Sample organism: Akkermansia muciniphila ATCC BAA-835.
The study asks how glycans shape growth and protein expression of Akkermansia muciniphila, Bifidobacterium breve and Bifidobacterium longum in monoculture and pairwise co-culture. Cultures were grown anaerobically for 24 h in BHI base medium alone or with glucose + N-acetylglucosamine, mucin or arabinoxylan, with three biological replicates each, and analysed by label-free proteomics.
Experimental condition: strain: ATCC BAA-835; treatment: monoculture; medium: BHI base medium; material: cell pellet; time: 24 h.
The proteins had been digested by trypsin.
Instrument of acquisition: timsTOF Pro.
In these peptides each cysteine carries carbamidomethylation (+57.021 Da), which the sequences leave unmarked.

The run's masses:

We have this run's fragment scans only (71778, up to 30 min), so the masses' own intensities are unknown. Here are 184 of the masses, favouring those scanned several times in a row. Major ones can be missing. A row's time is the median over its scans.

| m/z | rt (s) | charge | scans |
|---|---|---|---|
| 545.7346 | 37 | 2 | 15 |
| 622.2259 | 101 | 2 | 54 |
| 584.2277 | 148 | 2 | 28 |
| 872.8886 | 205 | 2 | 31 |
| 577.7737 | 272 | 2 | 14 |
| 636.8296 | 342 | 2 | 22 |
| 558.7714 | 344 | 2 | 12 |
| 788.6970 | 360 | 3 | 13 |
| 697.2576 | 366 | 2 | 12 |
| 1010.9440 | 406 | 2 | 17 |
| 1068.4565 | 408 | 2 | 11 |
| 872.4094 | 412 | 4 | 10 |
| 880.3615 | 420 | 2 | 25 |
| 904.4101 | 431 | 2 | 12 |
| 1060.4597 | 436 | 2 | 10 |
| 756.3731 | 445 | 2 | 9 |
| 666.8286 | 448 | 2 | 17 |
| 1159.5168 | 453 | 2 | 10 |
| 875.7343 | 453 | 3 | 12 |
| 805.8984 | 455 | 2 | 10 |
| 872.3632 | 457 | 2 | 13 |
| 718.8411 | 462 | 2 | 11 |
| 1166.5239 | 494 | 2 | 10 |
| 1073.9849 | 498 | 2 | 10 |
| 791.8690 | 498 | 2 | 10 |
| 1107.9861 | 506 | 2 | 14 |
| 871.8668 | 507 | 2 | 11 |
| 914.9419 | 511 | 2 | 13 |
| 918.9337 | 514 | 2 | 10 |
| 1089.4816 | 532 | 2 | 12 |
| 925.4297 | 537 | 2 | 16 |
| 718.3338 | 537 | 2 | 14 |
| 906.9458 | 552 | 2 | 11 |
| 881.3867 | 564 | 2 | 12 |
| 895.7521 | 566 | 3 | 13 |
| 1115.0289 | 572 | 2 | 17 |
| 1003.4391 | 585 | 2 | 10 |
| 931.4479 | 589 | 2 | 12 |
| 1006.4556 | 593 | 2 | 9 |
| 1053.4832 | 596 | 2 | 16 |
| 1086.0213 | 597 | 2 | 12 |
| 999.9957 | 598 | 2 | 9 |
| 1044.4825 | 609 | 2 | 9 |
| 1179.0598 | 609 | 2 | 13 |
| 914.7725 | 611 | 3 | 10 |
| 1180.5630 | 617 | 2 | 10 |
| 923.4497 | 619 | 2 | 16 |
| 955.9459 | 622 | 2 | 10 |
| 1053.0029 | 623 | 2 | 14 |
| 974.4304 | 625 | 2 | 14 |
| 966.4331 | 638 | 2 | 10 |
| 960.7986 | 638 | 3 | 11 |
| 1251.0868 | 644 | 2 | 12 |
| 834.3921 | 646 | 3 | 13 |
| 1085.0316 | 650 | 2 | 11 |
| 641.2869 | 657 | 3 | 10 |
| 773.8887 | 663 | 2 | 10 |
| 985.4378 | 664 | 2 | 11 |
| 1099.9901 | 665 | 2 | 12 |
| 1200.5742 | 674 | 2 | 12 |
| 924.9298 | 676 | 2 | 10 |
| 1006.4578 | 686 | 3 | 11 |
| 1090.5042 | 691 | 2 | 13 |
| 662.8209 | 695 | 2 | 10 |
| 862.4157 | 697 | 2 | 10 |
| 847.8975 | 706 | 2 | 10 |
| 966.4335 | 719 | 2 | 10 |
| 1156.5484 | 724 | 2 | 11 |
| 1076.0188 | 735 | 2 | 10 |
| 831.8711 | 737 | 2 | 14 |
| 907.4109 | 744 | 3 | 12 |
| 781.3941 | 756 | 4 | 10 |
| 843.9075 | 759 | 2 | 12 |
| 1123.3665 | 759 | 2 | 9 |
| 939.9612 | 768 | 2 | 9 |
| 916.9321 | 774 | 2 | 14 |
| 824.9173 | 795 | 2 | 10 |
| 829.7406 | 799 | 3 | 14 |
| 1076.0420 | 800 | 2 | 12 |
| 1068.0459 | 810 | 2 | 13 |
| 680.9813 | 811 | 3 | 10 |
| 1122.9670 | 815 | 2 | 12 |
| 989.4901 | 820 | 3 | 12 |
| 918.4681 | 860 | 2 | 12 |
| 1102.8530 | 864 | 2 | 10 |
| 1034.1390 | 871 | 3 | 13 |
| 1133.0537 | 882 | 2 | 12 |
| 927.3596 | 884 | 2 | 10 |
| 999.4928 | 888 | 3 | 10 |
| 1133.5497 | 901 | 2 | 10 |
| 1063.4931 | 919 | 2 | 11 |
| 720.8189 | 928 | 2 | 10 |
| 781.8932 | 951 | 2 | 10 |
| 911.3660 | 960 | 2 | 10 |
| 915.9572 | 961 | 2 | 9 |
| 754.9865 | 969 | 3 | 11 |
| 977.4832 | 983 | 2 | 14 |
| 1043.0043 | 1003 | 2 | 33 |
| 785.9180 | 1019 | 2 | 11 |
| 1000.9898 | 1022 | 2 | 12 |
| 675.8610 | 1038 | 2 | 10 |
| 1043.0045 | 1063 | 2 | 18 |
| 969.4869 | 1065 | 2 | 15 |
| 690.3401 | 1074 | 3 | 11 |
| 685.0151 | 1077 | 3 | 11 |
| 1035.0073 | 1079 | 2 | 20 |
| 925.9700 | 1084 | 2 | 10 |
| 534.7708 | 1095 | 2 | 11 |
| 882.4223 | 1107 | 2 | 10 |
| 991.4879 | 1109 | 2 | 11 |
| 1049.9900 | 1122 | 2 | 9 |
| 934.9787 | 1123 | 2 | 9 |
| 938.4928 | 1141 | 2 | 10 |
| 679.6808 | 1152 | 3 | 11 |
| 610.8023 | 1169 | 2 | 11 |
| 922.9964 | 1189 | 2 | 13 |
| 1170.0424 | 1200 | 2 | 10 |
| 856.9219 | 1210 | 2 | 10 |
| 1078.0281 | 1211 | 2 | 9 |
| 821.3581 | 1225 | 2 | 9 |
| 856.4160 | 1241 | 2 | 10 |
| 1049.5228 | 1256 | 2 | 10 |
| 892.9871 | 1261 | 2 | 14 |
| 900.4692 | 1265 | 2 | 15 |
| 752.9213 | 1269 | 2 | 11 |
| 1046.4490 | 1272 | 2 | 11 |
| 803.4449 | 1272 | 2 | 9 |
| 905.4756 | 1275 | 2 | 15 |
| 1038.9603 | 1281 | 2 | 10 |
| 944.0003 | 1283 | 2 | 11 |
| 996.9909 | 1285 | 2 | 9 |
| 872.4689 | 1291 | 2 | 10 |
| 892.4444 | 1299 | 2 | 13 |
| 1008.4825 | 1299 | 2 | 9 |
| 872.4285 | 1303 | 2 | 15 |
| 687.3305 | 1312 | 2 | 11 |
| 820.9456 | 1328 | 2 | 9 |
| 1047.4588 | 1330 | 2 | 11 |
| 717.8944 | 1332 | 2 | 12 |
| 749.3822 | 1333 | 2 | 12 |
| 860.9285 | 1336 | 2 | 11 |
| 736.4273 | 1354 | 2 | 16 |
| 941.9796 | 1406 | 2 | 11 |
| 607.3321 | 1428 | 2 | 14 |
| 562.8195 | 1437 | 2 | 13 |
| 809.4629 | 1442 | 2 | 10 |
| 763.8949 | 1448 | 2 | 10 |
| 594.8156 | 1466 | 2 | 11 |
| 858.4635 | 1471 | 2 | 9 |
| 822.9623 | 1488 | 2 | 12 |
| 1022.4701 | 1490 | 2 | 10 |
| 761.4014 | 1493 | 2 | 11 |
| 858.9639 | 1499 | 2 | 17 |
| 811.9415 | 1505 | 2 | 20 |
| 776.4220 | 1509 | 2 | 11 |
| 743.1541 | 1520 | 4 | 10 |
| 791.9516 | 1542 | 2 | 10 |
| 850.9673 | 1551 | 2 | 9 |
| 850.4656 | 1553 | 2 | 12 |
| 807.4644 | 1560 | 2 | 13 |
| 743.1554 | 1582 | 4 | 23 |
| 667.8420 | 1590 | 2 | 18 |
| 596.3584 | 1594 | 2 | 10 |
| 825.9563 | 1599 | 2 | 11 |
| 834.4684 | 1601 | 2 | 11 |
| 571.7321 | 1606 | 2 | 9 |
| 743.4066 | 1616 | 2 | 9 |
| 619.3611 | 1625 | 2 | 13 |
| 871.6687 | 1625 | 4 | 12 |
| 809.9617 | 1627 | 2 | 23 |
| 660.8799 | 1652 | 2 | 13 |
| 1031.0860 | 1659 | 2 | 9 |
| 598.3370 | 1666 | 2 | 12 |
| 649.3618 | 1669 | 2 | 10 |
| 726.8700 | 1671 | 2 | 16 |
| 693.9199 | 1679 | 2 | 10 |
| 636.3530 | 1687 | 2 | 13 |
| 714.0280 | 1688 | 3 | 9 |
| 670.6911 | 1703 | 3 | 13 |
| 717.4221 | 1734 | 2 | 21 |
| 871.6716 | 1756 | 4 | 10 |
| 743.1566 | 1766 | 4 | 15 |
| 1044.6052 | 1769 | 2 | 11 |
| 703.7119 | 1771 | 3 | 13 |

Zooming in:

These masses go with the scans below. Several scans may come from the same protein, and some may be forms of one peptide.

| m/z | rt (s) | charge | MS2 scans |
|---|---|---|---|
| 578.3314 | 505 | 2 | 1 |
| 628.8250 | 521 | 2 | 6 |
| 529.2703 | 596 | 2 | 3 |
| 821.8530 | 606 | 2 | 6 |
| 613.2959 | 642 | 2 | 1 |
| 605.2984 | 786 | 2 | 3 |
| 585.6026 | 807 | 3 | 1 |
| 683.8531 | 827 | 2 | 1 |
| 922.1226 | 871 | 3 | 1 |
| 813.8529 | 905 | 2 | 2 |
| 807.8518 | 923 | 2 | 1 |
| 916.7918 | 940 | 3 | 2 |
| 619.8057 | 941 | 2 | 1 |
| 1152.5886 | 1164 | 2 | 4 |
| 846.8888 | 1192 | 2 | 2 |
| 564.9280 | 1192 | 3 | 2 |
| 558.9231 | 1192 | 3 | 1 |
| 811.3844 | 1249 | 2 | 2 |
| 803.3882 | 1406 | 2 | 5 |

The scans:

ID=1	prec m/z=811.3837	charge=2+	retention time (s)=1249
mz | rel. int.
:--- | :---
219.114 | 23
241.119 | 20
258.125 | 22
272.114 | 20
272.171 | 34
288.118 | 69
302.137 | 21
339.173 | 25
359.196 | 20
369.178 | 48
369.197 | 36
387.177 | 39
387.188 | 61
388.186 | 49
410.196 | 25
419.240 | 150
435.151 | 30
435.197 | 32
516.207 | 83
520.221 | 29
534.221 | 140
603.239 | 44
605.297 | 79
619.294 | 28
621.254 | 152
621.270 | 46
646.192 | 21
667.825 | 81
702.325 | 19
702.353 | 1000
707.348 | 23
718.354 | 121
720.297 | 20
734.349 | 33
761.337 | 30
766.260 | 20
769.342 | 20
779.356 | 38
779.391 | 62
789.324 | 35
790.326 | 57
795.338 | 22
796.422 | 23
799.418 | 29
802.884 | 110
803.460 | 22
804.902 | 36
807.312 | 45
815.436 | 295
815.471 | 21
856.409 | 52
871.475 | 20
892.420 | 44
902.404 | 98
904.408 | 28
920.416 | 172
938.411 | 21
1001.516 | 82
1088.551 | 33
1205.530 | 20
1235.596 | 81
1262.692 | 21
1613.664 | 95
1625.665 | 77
Best match: GETVM(ox)SWLPGEFPR
Confidence: firm, 99%
Source protein: beta-N-acetylhexosaminidase (Amuc_1032, B2UQX3)
Assigned peaks: y2 at 272.17; b3 at 288.12; b4-H2O at 369.18; b4 at 387.19; y3 at 419.24; b5-H2O at 516.21; int. VM(ox)SW at 520.22; b5 at 534.22; b6-H2O at 603.24; y5 at 605.30; b6 at 621.25; y11++ at 667.83; y6 at 702.35; y12++ at 718.35; parent-CH4SO++ at 779.39; b7-H2O at 789.32; y7 at 815.44; a8 at 892.42; b8-H2O at 902.40; b8 at 920.42; y8 at 1001.52; y9 at 1088.55; y10 at 1235.60

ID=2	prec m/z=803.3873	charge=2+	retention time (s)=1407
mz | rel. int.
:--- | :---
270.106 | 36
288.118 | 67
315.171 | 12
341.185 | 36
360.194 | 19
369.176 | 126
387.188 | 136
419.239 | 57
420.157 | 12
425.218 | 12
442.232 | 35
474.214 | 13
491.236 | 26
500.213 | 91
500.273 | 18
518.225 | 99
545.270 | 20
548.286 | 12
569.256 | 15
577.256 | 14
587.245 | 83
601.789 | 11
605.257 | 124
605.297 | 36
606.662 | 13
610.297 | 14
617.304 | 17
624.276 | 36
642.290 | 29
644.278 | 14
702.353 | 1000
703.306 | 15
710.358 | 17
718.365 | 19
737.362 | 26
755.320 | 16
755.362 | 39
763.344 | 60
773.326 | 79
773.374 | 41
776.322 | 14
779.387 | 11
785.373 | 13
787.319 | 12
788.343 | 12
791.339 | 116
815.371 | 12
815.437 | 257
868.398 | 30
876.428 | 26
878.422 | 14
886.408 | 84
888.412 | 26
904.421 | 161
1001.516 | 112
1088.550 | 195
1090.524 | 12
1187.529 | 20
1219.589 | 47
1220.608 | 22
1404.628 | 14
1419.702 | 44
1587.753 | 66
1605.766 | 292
Compared with scan 1, the neutral mass is about 15.99 Da lighter. Recurring here: scan 1's b3, b4, y3, y5, y6, y7, y8 and y9. Moved by the same mass, divided by the ion's charge: scan 1's b5 to 518.23, b6 to 605.26, b8 to 904.42, y10 to 1219.59, y12++ to 710.36.
Best match: GETVMSWLPGEFPR
Confidence: firm, 99%
Source protein: beta-N-acetylhexosaminidase (Amuc_1032, B2UQX3)
Assigned peaks: b3-H2O at 270.11; b3 at 288.12; b4-H2O at 369.18; b4 at 387.19; y3 at 419.24; b5-H2O at 500.21; b5 at 518.23; y4 at 548.29; b6-H2O at 587.25; y10-NH3++ at 601.79; b6 at 605.26; y5 at 605.30; y10++ at 610.30; y6 at 702.35; y12++ at 710.36; a7 at 763.34; b7-H2O at 773.33; b7 at 791.34; y7 at 815.44; a8 at 876.43; b8-H2O at 886.41; b8 at 904.42; y8 at 1001.52; y9 at 1088.55; b11 at 1187.53; y10 at 1219.59; y12 at 1419.70; parent at 1605.77

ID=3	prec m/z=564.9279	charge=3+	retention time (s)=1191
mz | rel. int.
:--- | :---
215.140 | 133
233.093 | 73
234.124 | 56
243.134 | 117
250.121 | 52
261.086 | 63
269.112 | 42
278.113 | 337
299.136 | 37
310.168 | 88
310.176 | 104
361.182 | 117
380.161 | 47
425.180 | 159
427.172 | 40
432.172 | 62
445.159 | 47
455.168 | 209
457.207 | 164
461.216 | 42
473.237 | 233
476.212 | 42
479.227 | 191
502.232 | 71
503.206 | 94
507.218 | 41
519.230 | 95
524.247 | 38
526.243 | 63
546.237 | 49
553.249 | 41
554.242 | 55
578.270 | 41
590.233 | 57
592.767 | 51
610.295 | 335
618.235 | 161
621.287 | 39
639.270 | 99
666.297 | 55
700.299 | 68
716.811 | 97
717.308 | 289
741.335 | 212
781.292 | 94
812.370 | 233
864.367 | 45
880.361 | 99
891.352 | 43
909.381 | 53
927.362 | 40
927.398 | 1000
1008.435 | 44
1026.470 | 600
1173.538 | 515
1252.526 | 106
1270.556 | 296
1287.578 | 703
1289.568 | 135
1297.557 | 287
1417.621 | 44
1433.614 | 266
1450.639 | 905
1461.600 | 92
Best match: EIYNFVDAMHYYK
Confidence: tentative, 60%
Other contenders: ELYNFVDAMHYYK - speculative, 35%
I/L variants: identical fragment masses.
Source protein: beta-N-acetylhexosaminidase (Amuc_1032, B2UQX3)
Assigned peaks under the best match: a2 at 215.14; b2 at 243.13; int. YN at 278.11; y2 at 310.18; int. YNF at 425.18; int. MHY at 432.17; int. DAMH at 455.17; y3 at 473.24; int. NFVD at 476.21; b4-H2O at 502.23; b4-NH3 at 503.21; int. YNFV at 524.25; y9-H2O++ at 578.27; y4 at 610.30; y11-H2O++ at 716.81; y11-NH3++ at 717.31; y5 at 741.34; y6 at 812.37; b7-NH3 at 864.37; y7-H2O at 909.38; y7 at 927.40; y8 at 1026.47; y9 at 1173.54; y10-NH3 at 1270.56; y10 at 1287.58; y11-NH3 at 1433.61; y11 at 1450.64

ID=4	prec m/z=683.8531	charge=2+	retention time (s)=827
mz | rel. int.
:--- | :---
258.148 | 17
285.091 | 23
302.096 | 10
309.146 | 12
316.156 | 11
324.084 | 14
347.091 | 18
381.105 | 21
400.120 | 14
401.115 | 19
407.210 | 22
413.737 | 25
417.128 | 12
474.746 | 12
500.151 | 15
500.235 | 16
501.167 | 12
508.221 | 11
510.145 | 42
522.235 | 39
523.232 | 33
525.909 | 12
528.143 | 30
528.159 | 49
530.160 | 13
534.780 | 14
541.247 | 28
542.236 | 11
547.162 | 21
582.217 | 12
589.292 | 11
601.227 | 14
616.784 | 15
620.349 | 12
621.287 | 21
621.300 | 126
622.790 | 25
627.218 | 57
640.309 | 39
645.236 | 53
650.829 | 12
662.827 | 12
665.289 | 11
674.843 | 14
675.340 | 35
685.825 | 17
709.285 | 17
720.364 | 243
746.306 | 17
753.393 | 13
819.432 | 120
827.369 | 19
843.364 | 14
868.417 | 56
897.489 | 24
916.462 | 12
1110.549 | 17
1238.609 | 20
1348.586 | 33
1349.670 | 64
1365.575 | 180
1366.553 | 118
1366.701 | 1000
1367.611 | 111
Best match: KELQDLVAYCK
Confidence: good, 90%
Source protein: beta-N-acetylhexosaminidase (Amuc_1032, B2UQX3)
Assigned peaks: b2 at 258.15; b7++ at 413.74; y4-H2O at 523.23; y4 at 541.25; y5 at 640.31; parent-H2O++ at 674.84; parent-NH3++ at 675.34; y6 at 753.39; y7 at 868.42; b8 at 897.49; y10 at 1238.61; parent at 1366.70
Likely co-fragmented peptide: EGDDEVVVDTMR [z=2] - b3 at 302.10; b4 at 417.13; y4 at 522.24; y5 at 621.30; b6 at 645.24

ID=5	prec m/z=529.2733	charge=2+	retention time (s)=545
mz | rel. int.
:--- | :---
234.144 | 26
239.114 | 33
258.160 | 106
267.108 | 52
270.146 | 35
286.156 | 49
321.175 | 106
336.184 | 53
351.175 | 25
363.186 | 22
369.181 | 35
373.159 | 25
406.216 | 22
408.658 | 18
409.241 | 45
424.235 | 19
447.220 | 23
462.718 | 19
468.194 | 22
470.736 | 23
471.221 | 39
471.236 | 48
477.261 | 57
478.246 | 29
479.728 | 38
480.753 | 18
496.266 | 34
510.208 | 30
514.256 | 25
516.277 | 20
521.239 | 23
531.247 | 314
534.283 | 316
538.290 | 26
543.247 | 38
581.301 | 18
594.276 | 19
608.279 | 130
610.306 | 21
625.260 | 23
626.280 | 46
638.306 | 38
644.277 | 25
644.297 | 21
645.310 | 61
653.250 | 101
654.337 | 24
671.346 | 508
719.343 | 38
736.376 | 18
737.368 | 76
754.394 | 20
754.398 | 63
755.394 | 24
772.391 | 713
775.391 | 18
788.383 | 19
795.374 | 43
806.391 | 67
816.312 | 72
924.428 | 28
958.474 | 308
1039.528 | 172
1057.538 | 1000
Best match: VWTHGGVSSK
Confidence: firm, 99%
Source protein: beta-N-acetylhexosaminidase (Amuc_1032, B2UQX3)
Assigned peaks: y2 at 234.14; int. TH at 239.11; a2 at 258.16; b2 at 286.16; y3 at 321.18; y7++ at 336.18; int. HGGV at 351.18; b9-H2O++ at 447.22; y9-H2O++ at 470.74; y9-NH3++ at 471.22; y5 at 477.26; y6-H2O at 516.28; y6 at 534.28; a6 at 610.31; b6 at 638.31; y7 at 671.35; b7 at 737.37; y8-H2O at 754.39; y8 at 772.39; b8-H2O at 806.39; y9 at 958.47; parent at 1057.54

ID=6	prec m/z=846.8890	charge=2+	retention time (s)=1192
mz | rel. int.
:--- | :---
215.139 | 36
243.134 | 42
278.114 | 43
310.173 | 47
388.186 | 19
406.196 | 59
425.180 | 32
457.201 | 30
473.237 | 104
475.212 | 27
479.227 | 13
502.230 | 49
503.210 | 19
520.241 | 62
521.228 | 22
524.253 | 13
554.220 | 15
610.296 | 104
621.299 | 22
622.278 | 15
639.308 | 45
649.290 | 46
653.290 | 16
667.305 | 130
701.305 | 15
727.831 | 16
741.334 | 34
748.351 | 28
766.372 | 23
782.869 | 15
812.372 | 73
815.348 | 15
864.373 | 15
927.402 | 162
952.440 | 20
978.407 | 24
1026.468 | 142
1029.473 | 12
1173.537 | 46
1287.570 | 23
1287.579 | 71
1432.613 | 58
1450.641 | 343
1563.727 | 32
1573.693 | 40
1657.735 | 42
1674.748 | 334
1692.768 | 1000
Best match: EIYNFVDAMHYYK
Confidence: tentative, 60%
Other contenders: ELYNFVDAMHYYK - speculative, 35%
I/L variants: identical fragment masses.
Source protein: beta-N-acetylhexosaminidase (Amuc_1032, B2UQX3)
Assigned peaks under the best match: a2 at 215.14; b2 at 243.13; int. YN at 278.11; y2 at 310.17; b3-H2O at 388.19; b3 at 406.20; int. YNF at 425.18; y3 at 473.24; b4-H2O at 502.23; b4-NH3 at 503.21; b4 at 520.24; int. YNFV at 524.25; y4 at 610.30; a5 at 639.31; b5-H2O at 649.29; b5 at 667.31; y5 at 741.33; b6 at 766.37; y6 at 812.37; b7-NH3 at 864.37; y7 at 927.40; b8 at 952.44; y8 at 1026.47; y9 at 1173.54; y10 at 1287.58; y11 at 1450.64; y12 at 1563.73; parent at 1692.77

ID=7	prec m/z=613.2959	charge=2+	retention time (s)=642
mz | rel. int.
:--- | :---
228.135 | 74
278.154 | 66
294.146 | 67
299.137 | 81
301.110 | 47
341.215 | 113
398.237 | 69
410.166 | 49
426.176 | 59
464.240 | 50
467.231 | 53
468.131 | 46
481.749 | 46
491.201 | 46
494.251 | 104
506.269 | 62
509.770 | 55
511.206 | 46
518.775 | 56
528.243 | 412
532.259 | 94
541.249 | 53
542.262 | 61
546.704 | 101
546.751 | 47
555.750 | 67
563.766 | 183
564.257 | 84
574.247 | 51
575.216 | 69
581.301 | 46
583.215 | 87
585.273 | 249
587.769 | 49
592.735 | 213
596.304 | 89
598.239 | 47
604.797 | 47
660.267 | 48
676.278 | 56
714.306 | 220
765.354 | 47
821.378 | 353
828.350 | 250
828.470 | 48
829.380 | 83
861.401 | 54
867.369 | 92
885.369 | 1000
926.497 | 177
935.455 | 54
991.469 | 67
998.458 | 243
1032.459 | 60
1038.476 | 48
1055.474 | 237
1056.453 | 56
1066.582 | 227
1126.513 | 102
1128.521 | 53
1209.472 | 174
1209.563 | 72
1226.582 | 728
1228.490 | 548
Best match: VAGLGNEGYAM(ox)K
Confidence: firm, 99%
Source protein: beta-N-acetylhexosaminidase (Amuc_1032, B2UQX3)
Assigned peaks: b3 at 228.14; y2 at 294.15; int. GNE at 301.11; b4 at 341.22; b5 at 398.24; y4 at 528.24; y6 at 714.31; y8-CH4SO at 821.38; y7 at 828.35; b9 at 861.40; y8-H2O at 867.37; y8 at 885.37; y9 at 998.46; y10 at 1055.47; y11 at 1126.51

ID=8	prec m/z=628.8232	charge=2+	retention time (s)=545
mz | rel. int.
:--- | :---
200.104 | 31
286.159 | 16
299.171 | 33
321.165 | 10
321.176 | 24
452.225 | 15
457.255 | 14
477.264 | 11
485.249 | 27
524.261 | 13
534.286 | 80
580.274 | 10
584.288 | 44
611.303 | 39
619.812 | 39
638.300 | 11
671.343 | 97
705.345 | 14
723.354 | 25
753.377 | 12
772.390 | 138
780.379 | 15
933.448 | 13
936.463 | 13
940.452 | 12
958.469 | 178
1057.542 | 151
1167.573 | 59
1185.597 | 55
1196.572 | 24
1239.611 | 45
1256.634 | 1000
Relative to scan 5, the neutral mass is about 199.10 Da heavier. Recurring here: scan 5's y3, y5, y6, y7, y8 and y9. Shifted by that mass: scan 5's b2 to 485.25 (b4 here), b7 to 936.46 (b9 here).
Best match: AQVWTHGGVSSK
Confidence: firm, 99%
Source protein: beta-N-acetylhexosaminidase (Amuc_1032, B2UQX3)
Assigned peaks: b2 at 200.10; b3 at 299.17; y3 at 321.18; a4 at 457.26; y5 at 477.26; b4 at 485.25; int. VWTH at 524.26; y6 at 534.29; parent-H2O++ at 619.81; y7 at 671.34; b6-H2O at 705.35; b6 at 723.35; y8 at 772.39; b7 at 780.38; b9 at 936.46; y9-H2O at 940.45; y9 at 958.47; y10 at 1057.54; y11-H2O at 1167.57; y11 at 1185.60; parent at 1256.63

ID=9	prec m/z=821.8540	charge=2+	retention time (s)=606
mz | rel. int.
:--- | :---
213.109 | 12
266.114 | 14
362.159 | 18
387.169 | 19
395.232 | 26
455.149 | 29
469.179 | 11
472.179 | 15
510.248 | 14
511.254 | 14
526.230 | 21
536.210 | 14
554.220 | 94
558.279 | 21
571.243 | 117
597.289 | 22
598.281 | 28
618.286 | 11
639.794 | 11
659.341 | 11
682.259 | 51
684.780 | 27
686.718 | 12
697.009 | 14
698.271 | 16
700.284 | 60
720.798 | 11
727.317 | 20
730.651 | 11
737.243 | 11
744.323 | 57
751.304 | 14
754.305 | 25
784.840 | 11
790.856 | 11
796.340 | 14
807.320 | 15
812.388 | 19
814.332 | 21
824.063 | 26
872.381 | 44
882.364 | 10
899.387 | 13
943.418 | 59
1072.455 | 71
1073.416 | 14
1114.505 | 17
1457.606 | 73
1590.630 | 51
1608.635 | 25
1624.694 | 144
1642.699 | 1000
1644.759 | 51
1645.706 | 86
Best match: GQGDNVEAQM(ox)SDFTK
Confidence: firm, 99%
Source protein: beta-N-acetylhexosaminidase (Amuc_1032, B2UQX3)
Assigned peaks: y3 at 395.23; b5-NH3 at 455.15; b5 at 472.18; y4 at 510.25; b6-NH3 at 554.22; b6 at 571.24; y5 at 597.29; b7 at 700.28; y13-NH3++ at 720.80; y6 at 744.32; b8-NH3 at 754.31; y14-NH3++ at 784.84; y7 at 872.38; b9-NH3 at 882.36; b9 at 899.39; y8 at 943.42; y9 at 1072.46; y13 at 1457.61; parent at 1642.70

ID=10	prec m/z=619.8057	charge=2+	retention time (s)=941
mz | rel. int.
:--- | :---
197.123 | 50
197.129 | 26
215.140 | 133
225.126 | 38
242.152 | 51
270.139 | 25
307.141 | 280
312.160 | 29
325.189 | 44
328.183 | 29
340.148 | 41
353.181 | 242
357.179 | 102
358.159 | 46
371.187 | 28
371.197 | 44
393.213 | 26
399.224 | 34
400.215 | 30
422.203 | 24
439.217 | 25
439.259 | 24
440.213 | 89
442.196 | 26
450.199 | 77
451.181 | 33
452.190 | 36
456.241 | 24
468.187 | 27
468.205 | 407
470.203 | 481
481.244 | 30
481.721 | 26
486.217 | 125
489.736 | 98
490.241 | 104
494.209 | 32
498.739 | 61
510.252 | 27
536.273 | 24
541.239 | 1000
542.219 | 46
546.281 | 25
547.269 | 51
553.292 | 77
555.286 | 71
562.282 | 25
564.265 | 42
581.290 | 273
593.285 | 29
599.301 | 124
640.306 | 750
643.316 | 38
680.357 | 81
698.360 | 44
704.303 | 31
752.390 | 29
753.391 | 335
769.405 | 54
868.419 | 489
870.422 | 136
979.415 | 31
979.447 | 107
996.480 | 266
Against scan 4, the neutral mass is about 128.09 Da lighter. Shared peaks include that scan's y4, y5, y6 and y7. Shifted by that mass: that scan's b8 to 769.41 (b7 here).
Best match: ELQDLVAYCK
Confidence: firm, 99%
Source protein: beta-N-acetylhexosaminidase (Amuc_1032, B2UQX3)
Assigned peaks: a2 at 215.14; b2-H2O at 225.13; y2 at 307.14; int. DLV at 328.18; b3-H2O at 353.18; b3 at 371.19; int. DLVA at 399.22; int. QDLV at 456.24; b4-H2O at 468.21; y3 at 470.20; b4 at 486.22; y8-H2O++ at 489.74; y8-H2O++ M+1 at 490.24; y8++ at 498.74; y4 at 541.24; y9-H2O++ at 546.28; y9++ at 555.29; b5-H2O at 581.29; b5 at 599.30; y5 at 640.31; b6-H2O at 680.36; b6 at 698.36; y6 at 753.39; b7 at 769.41; y7 at 868.42; y8-NH3 at 979.45; y8 at 996.48

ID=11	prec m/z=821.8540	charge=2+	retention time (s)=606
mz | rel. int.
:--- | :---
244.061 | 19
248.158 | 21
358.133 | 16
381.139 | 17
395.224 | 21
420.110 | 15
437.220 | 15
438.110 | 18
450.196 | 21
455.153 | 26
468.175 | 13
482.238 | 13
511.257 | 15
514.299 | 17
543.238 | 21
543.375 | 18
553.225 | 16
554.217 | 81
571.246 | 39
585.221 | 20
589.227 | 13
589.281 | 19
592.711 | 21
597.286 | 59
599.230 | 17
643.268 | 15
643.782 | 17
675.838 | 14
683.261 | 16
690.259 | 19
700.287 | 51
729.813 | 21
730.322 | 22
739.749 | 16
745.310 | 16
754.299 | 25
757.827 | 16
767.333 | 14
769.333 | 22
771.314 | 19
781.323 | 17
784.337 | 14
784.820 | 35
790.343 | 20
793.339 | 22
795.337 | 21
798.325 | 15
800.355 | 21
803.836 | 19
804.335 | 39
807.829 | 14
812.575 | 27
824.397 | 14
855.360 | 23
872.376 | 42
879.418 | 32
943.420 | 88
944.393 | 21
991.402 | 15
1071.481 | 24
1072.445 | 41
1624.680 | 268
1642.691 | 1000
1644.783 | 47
Same precursor as scan 9 and at about the same time. Recurring here: scan 9's b6, b7, y3, y5, y7, y8 and y9.
Best match: GQGDNVEAQM(ox)SDFTK
Confidence: firm, 99%
Source protein: beta-N-acetylhexosaminidase (Amuc_1032, B2UQX3)
Assigned peaks: y2 at 248.16; b4 at 358.13; y3 at 395.22; b5-NH3 at 455.15; b6-H2O at 553.23; b6-NH3 at 554.22; b6 at 571.25; y5 at 597.29; b7-NH3 at 683.26; b7 at 700.29; b8-NH3 at 754.30; b8 at 771.31; y14-H2O++ at 784.34; y14-NH3++ at 784.82; y14++ at 793.34; y7-NH3 at 855.36; y7 at 872.38; y8-CH4SO at 879.42; y8 at 943.42; y9 at 1072.45; parent at 1642.69

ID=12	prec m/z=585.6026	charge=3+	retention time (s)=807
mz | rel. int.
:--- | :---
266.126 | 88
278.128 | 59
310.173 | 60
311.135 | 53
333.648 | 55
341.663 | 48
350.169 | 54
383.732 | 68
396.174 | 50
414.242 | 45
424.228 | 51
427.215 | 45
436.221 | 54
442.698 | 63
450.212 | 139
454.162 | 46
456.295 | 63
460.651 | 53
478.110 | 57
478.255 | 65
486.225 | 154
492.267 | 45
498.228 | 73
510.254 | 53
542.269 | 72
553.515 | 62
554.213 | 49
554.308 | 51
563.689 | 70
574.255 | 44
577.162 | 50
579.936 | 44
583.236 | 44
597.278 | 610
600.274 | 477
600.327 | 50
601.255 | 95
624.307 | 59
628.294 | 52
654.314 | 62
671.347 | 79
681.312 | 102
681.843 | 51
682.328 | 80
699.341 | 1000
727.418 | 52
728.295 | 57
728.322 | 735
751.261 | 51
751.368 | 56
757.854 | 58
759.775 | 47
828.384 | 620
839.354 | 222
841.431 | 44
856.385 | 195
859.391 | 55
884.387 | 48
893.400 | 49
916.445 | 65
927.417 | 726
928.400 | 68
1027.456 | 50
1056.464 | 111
Best match: KGQGDNVEAQMSDFTK
Confidence: firm, 99%
Source protein: beta-N-acetylhexosaminidase (Amuc_1032, B2UQX3)
Assigned peaks: b7-NH3++ at 341.66; b7++ at 350.17; b9++ at 450.21; b5 at 486.23; y4 at 510.25; parent-NH3+++ at 579.94; b6-NH3 at 583.24; y5 at 597.28; b6 at 600.27; a7 at 671.35; b7-NH3 at 682.33; b7 at 699.34; y6 at 728.32; b8 at 828.38; y7-NH3 at 839.35; y7 at 856.39; y8 at 927.42; b10 at 1027.46; y9 at 1056.46

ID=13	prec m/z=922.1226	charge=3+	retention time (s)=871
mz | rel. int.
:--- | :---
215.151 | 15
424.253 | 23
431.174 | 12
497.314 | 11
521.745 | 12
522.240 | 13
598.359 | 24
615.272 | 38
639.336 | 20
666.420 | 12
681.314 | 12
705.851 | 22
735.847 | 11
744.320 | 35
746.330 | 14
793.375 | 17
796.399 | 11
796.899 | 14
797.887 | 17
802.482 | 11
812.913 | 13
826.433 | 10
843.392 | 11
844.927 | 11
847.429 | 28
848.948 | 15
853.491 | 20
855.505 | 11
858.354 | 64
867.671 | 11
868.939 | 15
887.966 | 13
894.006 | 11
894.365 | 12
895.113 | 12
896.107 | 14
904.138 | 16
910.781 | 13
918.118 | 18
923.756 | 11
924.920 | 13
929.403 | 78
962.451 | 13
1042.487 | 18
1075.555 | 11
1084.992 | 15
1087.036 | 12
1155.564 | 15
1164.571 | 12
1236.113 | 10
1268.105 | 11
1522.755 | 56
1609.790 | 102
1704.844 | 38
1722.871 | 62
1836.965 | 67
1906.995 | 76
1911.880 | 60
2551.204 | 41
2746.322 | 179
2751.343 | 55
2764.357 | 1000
Best match: TIGAVRPSAPESQNNSLLANEGM(ox)YTK
Confidence: good, 90%
Source protein: beta-N-acetylhexosaminidase (Amuc_1032, B2UQX3)
Assigned peaks: b5-H2O at 424.25; y9++ at 521.75; b6 at 598.36; y5 at 615.27; b13-NH3++ at 639.34; y13++ at 735.85; y6 at 744.32; b16-H2O++ at 796.40; b16-NH3++ at 796.90; y15++ at 843.39; b9 at 853.49; y7 at 858.35; y8 at 929.40; y9 at 1042.49; b21++ at 1075.56; y10 at 1155.56; b15 at 1522.76; b16 at 1609.79; b17-H2O at 1704.84; b17 at 1722.87; b19 at 1907.00; y17 at 1911.88; parent at 2764.36

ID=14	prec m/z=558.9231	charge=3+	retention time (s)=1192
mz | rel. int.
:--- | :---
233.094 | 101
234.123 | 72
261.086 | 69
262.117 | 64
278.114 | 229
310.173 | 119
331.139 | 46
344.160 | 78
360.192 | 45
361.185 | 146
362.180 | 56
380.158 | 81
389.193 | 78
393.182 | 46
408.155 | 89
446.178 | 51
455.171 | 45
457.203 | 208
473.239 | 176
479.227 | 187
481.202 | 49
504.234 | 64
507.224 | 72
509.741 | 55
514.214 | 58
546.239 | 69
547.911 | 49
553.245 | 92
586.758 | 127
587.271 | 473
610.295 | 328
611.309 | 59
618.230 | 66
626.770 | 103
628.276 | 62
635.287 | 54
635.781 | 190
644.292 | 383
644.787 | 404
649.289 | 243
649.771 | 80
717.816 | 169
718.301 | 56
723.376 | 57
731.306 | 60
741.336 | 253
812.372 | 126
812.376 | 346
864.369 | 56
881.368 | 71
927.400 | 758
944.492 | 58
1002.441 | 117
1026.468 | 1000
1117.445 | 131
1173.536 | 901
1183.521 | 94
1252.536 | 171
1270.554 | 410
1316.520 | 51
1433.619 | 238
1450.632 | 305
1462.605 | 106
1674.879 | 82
Best match: (pyro)-EIYNFVDAMHYYK
Confidence: fair, 65%
Other contenders: something else - speculative, 35%
Source protein: beta-N-acetylhexosaminidase (Amuc_1032, B2UQX3), if the peptide is right
Assigned peaks: int. NF-CO at 234.12; int. NF at 262.12; int. YN at 278.11; y2 at 310.17; a3 at 360.19; int. NFV at 361.19; int. DAMH at 455.17; y3 at 473.24; parent-NH3+++ at 553.25; y9++ at 587.27; y4 at 610.30; y10-H2O++ at 635.29; y10-NH3++ at 635.78; y10++ at 644.29; y5 at 741.34; y6 at 812.38; y7 at 927.40; y8 at 1026.47; y9 at 1173.54; y10-NH3 at 1270.55; y11-NH3 at 1433.62; y11 at 1450.63

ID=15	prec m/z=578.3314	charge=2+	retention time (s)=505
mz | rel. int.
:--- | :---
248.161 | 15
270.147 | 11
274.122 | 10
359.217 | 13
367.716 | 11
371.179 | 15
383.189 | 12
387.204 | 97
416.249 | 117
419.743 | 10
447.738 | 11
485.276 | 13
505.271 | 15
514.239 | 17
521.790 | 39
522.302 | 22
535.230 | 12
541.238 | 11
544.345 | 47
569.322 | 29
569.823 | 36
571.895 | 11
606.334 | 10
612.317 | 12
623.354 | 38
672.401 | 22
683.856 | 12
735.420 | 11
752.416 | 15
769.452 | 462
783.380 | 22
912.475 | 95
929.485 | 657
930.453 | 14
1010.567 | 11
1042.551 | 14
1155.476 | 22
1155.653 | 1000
Best match: LICPQKPATK
Confidence: firm, 99%
Source protein: beta-N-acetylhexosaminidase (Amuc_1032, B2UQX3)
Assigned peaks: y2 at 248.16; int. IC at 274.12; a3 at 359.22; b3 at 387.20; y4 at 416.25; b9++ at 505.27; int. CPQK at 514.24; y9++ at 521.79; int. PQKPA at 522.30; y5 at 544.35; parent-H2O++ at 569.32; parent-NH3++ at 569.82; b5 at 612.32; y6 at 672.40; y7-NH3 at 752.42; y7 at 769.45; y8-NH3 at 912.48; y8 at 929.49; y9 at 1042.55; parent at 1155.65

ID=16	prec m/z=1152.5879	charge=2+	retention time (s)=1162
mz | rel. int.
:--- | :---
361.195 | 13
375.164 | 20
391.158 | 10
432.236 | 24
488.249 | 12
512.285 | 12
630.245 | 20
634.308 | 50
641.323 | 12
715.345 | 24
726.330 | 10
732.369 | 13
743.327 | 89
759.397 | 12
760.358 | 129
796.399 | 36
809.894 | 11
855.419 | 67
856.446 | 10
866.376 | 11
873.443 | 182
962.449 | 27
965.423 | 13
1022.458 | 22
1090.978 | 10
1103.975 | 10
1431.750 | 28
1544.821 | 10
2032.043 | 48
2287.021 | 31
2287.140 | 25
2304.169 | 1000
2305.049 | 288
Best match: GTNPYNIIPEPVNVTTTSGTTK
Confidence: tentative, 60%
Other contenders: something else - tentative, 40%
Source protein: beta-N-acetylhexosaminidase (Amuc_1032, B2UQX3), if the peptide is right
Assigned peaks: int. NPY at 375.16; int. PYNI at 488.25; b6-NH3 at 630.25; a7 at 732.37; b7-NH3 at 743.33; b7 at 760.36; y8 at 796.40; b8-H2O at 855.42; b8 at 873.44; y15 at 1544.82; y19 at 2032.04; parent at 2304.17

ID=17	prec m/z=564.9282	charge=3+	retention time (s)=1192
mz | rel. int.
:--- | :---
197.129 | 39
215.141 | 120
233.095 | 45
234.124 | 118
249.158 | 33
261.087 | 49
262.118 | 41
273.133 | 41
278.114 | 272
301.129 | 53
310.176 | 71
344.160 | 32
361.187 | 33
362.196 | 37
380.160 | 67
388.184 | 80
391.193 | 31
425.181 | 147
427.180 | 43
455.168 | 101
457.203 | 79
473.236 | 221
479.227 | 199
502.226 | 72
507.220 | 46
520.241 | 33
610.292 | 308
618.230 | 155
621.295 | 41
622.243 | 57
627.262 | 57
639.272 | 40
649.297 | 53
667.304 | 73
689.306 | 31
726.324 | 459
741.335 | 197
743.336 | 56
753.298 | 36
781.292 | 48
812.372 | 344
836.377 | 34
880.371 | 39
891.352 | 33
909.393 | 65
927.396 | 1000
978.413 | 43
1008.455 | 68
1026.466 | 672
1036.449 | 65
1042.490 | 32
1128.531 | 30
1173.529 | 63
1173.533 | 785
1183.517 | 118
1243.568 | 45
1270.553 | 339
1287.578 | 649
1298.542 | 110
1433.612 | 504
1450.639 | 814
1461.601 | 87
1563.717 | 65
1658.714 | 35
Best match: EIYNFVDAMHYYK
Confidence: tentative, 60%
Other contenders: ELYNFVDAMHYYK - speculative, 35%
I/L variants: identical fragment masses.
Source protein: beta-N-acetylhexosaminidase (Amuc_1032, B2UQX3)
Assigned peaks under the best match: a2 at 215.14; int. NF-CO at 234.12; int. NF at 262.12; int. HY-CO at 273.13; int. YN at 278.11; int. HY at 301.13; y2 at 310.18; int. NFV at 361.19; b3-H2O at 388.18; int. IYN at 391.19; int. YNF at 425.18; int. DAMH at 455.17; y3 at 473.24; b4-H2O at 502.23; b4 at 520.24; y4 at 610.29; b5-H2O at 649.30; b5 at 667.30; y5 at 741.34; y6 at 812.37; y7-H2O at 909.39; y7 at 927.40; y8-H2O at 1008.46; y8 at 1026.47; y9 at 1173.53; y10-NH3 at 1270.55; y10 at 1287.58; y11-NH3 at 1433.61; y11 at 1450.64; y12 at 1563.72

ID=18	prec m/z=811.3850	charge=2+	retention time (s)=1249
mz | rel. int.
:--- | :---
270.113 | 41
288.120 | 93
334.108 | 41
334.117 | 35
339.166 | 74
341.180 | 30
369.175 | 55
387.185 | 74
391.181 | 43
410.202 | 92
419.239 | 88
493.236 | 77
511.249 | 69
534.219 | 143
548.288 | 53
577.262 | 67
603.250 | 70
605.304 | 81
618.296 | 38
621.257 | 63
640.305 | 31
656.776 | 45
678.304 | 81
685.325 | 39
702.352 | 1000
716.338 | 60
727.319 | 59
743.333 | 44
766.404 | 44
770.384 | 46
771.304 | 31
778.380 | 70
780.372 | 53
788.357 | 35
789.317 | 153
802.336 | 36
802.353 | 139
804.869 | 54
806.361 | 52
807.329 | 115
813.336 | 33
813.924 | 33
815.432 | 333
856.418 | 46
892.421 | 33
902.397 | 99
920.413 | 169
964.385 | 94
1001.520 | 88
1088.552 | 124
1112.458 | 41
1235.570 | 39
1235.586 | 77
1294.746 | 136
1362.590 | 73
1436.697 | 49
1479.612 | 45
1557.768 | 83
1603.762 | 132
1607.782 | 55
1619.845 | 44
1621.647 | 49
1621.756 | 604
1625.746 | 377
Same precursor as scan 1 and at about the same time. Recurring here: that scan's b8, y3, y5, y6, y7, y8, y9 and y10.
Best match: GETVM(ox)SWLPGEFPR
Confidence: firm, 99%
Source protein: beta-N-acetylhexosaminidase (Amuc_1032, B2UQX3)
Assigned peaks: b3-H2O at 270.11; b3 at 288.12; b4-H2O at 369.18; b4 at 387.19; y3 at 419.24; b5 at 534.22; y4 at 548.29; b6-H2O at 603.25; y5 at 605.30; y10++ at 618.30; b6 at 621.26; y6-NH3 at 685.33; y6 at 702.35; b7-CH4SO at 743.33; b7-H2O at 789.32; b7 at 807.33; y7 at 815.43; b8-CH4SO at 856.42; a8 at 892.42; b8-H2O at 902.40; b8 at 920.41; y8 at 1001.52; y9 at 1088.55; y10 at 1235.59; parent at 1621.76

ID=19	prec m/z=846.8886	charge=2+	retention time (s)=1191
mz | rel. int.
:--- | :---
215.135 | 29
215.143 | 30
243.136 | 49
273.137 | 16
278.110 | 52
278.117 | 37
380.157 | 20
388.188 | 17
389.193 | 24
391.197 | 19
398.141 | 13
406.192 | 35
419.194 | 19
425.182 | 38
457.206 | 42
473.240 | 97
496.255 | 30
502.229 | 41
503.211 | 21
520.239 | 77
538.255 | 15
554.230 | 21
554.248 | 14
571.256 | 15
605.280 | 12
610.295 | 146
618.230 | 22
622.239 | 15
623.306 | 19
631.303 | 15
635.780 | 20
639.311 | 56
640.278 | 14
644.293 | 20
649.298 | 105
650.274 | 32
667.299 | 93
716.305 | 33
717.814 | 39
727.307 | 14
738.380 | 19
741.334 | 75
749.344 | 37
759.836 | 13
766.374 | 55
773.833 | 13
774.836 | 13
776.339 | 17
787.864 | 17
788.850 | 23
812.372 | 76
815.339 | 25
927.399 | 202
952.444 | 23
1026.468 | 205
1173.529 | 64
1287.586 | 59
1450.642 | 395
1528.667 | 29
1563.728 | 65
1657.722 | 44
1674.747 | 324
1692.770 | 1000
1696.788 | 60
Best match: EIYNFVDAMHYYK
Confidence: tentative, 60%
Other contenders: ELYNFVDAMHYYK - speculative, 35%
I/L variants: identical fragment masses.
Source protein: beta-N-acetylhexosaminidase (Amuc_1032, B2UQX3)
Assigned peaks under the best match: a2 at 215.14; b2 at 243.14; int. YN at 278.11; b3-H2O at 388.19; int. IYN at 391.20; b3 at 406.19; int. YNF at 425.18; y3 at 473.24; b4-H2O at 502.23; b4-NH3 at 503.21; b4 at 520.24; y4 at 610.30; y10-NH3++ at 635.78; a5 at 639.31; y10++ at 644.29; b5-H2O at 649.30; b5-NH3 at 650.27; b5 at 667.30; a6 at 738.38; y5 at 741.33; b6-NH3 at 749.34; b6 at 766.37; b12++ at 773.83; y6 at 812.37; y7 at 927.40; b8 at 952.44; y8 at 1026.47; y9 at 1173.53; y10 at 1287.59; y11 at 1450.64; b12-H2O at 1528.67; y12 at 1563.73; parent at 1692.77

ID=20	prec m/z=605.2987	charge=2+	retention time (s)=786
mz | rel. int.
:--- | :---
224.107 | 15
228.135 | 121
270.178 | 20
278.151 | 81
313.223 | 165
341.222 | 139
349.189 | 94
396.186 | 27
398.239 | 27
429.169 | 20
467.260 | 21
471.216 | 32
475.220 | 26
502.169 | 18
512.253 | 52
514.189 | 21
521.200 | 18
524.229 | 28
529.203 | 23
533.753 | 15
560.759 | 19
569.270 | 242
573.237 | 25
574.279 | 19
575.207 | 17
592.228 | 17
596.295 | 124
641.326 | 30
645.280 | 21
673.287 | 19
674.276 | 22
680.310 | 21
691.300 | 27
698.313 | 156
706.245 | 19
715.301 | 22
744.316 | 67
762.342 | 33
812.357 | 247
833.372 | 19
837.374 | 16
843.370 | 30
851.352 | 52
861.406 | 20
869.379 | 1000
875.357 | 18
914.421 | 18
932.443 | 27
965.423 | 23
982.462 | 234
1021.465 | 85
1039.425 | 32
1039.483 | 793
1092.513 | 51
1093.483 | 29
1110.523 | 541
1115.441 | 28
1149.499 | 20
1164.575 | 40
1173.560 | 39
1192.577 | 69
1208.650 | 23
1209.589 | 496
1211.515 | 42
Compared with scan 7, the neutral mass is about 15.99 Da lighter. Recurring here: that scan's b3, b4, b5 and b9. Moved by the same mass: scan 7's y2 to 278.15, y4 to 512.25, y6 to 698.31, y7 to 812.36, y8 to 869.38.
Best match: VAGLGNEGYAMK
Confidence: firm, 99%
Source protein: beta-N-acetylhexosaminidase (Amuc_1032, B2UQX3)
Assigned peaks: b3 at 228.14; y2 at 278.15; a4 at 313.22; b4 at 341.22; y3 at 349.19; b5 at 398.24; y4 at 512.25; y5 at 569.27; parent-H2O++ at 596.30; b7 at 641.33; y6-H2O at 680.31; y6 at 698.31; y7 at 812.36; b9 at 861.41; y8 at 869.38; b10-H2O at 914.42; b10 at 932.44; y9-NH3 at 965.42; y9 at 982.46; y10-H2O at 1021.47; y10 at 1039.48; y11-H2O at 1092.51; y11-NH3 at 1093.48; y11 at 1110.52; parent at 1209.59

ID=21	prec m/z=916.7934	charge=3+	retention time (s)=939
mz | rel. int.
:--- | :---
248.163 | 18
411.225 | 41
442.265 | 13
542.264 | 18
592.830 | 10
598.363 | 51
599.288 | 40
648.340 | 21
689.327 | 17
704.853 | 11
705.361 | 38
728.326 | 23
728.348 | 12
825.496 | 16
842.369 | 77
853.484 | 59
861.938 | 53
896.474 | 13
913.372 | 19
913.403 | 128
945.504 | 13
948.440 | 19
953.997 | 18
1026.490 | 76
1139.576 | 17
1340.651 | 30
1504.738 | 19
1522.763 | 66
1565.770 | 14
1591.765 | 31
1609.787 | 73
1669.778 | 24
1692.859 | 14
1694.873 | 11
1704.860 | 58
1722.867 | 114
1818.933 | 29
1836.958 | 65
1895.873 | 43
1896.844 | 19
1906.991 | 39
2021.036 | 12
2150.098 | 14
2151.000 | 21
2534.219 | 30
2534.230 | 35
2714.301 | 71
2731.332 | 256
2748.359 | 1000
Relative to scan 13, the neutral mass is about 15.99 Da lighter. The peaks in common include scan 13's b6, b9, b15, b16, b17 and b19. Moved by the same mass: that scan's y5 to 599.29, y6 to 728.33, y7 to 842.37, y8 to 913.40, y9 to 1026.49.
Best match: TIGAVRPSAPESQNNSLLANEGMYTK
Confidence: firm, 99%
Source protein: beta-N-acetylhexosaminidase (Amuc_1032, B2UQX3)
Assigned peaks: y2 at 248.16; y3 at 411.23; b5 at 442.27; y4 at 542.26; b6 at 598.36; y5 at 599.29; b14++ at 704.85; y6 at 728.33; a9 at 825.50; y7 at 842.37; b9 at 853.48; b17++ at 861.94; y8 at 913.40; y17++ at 948.44; b19++ at 954.00; y9 at 1026.49; y10 at 1139.58; y12 at 1340.65; b15-H2O at 1504.74; b15 at 1522.76; b16-H2O at 1591.77; b16 at 1609.79; y15 at 1669.78; a17 at 1694.87; b17-H2O at 1704.86; b17 at 1722.87; b18-NH3 at 1818.93; y17 at 1895.87; b19 at 1906.99; b20 at 2021.04; b21 at 2150.10; y20 at 2151.00; y24 at 2534.23; parent at 2748.36

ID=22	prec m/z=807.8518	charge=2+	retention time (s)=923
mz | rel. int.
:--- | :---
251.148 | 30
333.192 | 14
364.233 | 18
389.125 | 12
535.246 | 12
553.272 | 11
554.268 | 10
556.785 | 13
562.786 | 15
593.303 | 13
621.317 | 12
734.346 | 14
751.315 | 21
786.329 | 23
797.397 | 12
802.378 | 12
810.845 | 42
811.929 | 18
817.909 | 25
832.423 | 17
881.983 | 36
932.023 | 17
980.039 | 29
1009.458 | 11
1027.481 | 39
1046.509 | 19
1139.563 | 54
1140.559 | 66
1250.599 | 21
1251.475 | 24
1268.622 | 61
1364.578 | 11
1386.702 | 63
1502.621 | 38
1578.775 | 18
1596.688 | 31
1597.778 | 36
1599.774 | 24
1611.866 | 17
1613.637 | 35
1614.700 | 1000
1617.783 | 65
Best match: IHIGGDECPMGDWK
Confidence: fair, 75%
Other contenders: something else - speculative, 25%
Source protein: beta-N-acetylhexosaminidase (Amuc_1032, B2UQX3), if the peptide is right
Assigned peaks: b2 at 251.15; y2 at 333.19; b3 at 364.23; b6 at 593.30; y13++ at 751.32; y11 at 1251.48; parent at 1614.70

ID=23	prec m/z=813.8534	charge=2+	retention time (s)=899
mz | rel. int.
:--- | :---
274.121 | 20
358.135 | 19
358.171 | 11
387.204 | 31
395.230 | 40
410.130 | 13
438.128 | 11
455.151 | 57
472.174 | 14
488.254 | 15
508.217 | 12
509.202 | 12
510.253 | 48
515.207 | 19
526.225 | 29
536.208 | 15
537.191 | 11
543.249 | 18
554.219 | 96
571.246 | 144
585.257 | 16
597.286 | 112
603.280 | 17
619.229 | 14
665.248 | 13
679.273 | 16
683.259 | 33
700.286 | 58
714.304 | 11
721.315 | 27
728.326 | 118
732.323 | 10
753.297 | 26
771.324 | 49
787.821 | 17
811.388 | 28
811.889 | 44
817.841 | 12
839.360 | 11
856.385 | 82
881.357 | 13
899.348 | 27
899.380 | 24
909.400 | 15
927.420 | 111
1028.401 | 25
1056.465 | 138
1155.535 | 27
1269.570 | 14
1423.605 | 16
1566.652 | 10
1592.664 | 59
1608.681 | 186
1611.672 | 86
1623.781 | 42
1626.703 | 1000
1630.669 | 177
Compared with scan 9, this peptide measures about 16.00 Da lighter. The peaks in common include scan 9's b5, b6, b7, b9, y3, y4 and y5. Moved by the same mass: that scan's y6 to 728.33, y7 to 856.39, y8 to 927.42, y9 to 1056.47.
Best match: GQGDNVEAQMSDFTK
Confidence: firm, 99%
Source protein: beta-N-acetylhexosaminidase (Amuc_1032, B2UQX3)
Assigned peaks: b4 at 358.14; y3 at 395.23; b5-NH3 at 455.15; b5 at 472.17; y4 at 510.25; a6 at 543.25; b6-NH3 at 554.22; b6 at 571.25; y5 at 597.29; b7-NH3 at 683.26; b7 at 700.29; y13++ at 721.32; y6 at 728.33; b8 at 771.32; y7-NH3 at 839.36; y7 at 856.39; b9 at 899.38; y8 at 927.42; y9 at 1056.47; y10 at 1155.54; y11 at 1269.57; y13-H2O at 1423.61; parent at 1626.70

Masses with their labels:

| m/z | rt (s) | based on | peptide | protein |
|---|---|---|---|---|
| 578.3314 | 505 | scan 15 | LICPQKPATK | beta-N-acetylhexosaminidase (B2UQX3) |
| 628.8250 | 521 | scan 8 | AQVWTHGGVSSK | beta-N-acetylhexosaminidase (B2UQX3) |
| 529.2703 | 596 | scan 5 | VWTHGGVSSK | beta-N-acetylhexosaminidase (B2UQX3) |
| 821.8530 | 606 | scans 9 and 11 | GQGDNVEAQM(ox)SDFTK | beta-N-acetylhexosaminidase (B2UQX3) |
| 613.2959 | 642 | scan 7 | VAGLGNEGYAM(ox)K | beta-N-acetylhexosaminidase (B2UQX3) |
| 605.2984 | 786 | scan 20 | VAGLGNEGYAMK | beta-N-acetylhexosaminidase (B2UQX3) |
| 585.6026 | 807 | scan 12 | KGQGDNVEAQMSDFTK | beta-N-acetylhexosaminidase (B2UQX3) |
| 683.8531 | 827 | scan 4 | KELQDLVAYCK | beta-N-acetylhexosaminidase (B2UQX3) |
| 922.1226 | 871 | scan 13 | TIGAVRPSAPESQNNSLLANEGM(ox)YTK | beta-N-acetylhexosaminidase (B2UQX3) |
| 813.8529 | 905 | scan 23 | GQGDNVEAQMSDFTK | beta-N-acetylhexosaminidase (B2UQX3) |
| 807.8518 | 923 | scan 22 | IHIGGDECPMGDWK (uncertain) | beta-N-acetylhexosaminidase (B2UQX3), if the peptide is right |
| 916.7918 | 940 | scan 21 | TIGAVRPSAPESQNNSLLANEGMYTK | beta-N-acetylhexosaminidase (B2UQX3) |
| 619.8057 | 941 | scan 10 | ELQDLVAYCK | beta-N-acetylhexosaminidase (B2UQX3) |
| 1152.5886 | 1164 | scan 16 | GTNPYNIIPEPVNVTTTSGTTK (uncertain) | beta-N-acetylhexosaminidase (B2UQX3), if the peptide is right |
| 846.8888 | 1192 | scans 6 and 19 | EIYNFVDAMHYYK (I or L uncertain) | beta-N-acetylhexosaminidase (B2UQX3) |
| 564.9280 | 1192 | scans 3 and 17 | EIYNFVDAMHYYK (I or L uncertain) | beta-N-acetylhexosaminidase (B2UQX3) |
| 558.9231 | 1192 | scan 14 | (pyro)-EIYNFVDAMHYYK (uncertain) | beta-N-acetylhexosaminidase (B2UQX3), if the peptide is right |
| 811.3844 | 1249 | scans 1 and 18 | GETVM(ox)SWLPGEFPR | beta-N-acetylhexosaminidase (B2UQX3) |
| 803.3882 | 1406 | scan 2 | GETVMSWLPGEFPR | beta-N-acetylhexosaminidase (B2UQX3) |

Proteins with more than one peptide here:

- Scans 1, 2, 3, 4, 5, 6, 7, 8, 9, 10, 11, 12, 13, 15, 17, 18, 19, 20, 21 and 23: 11 peptides of beta-N-acetylhexosaminidase (Amuc_1032, B2UQX3). These scans cover residues 49-60, 126-138, 164-200, 233-254, 298-313 and 340-353 of its 518 residues. Scans 14, 16 and 22 may belong here too.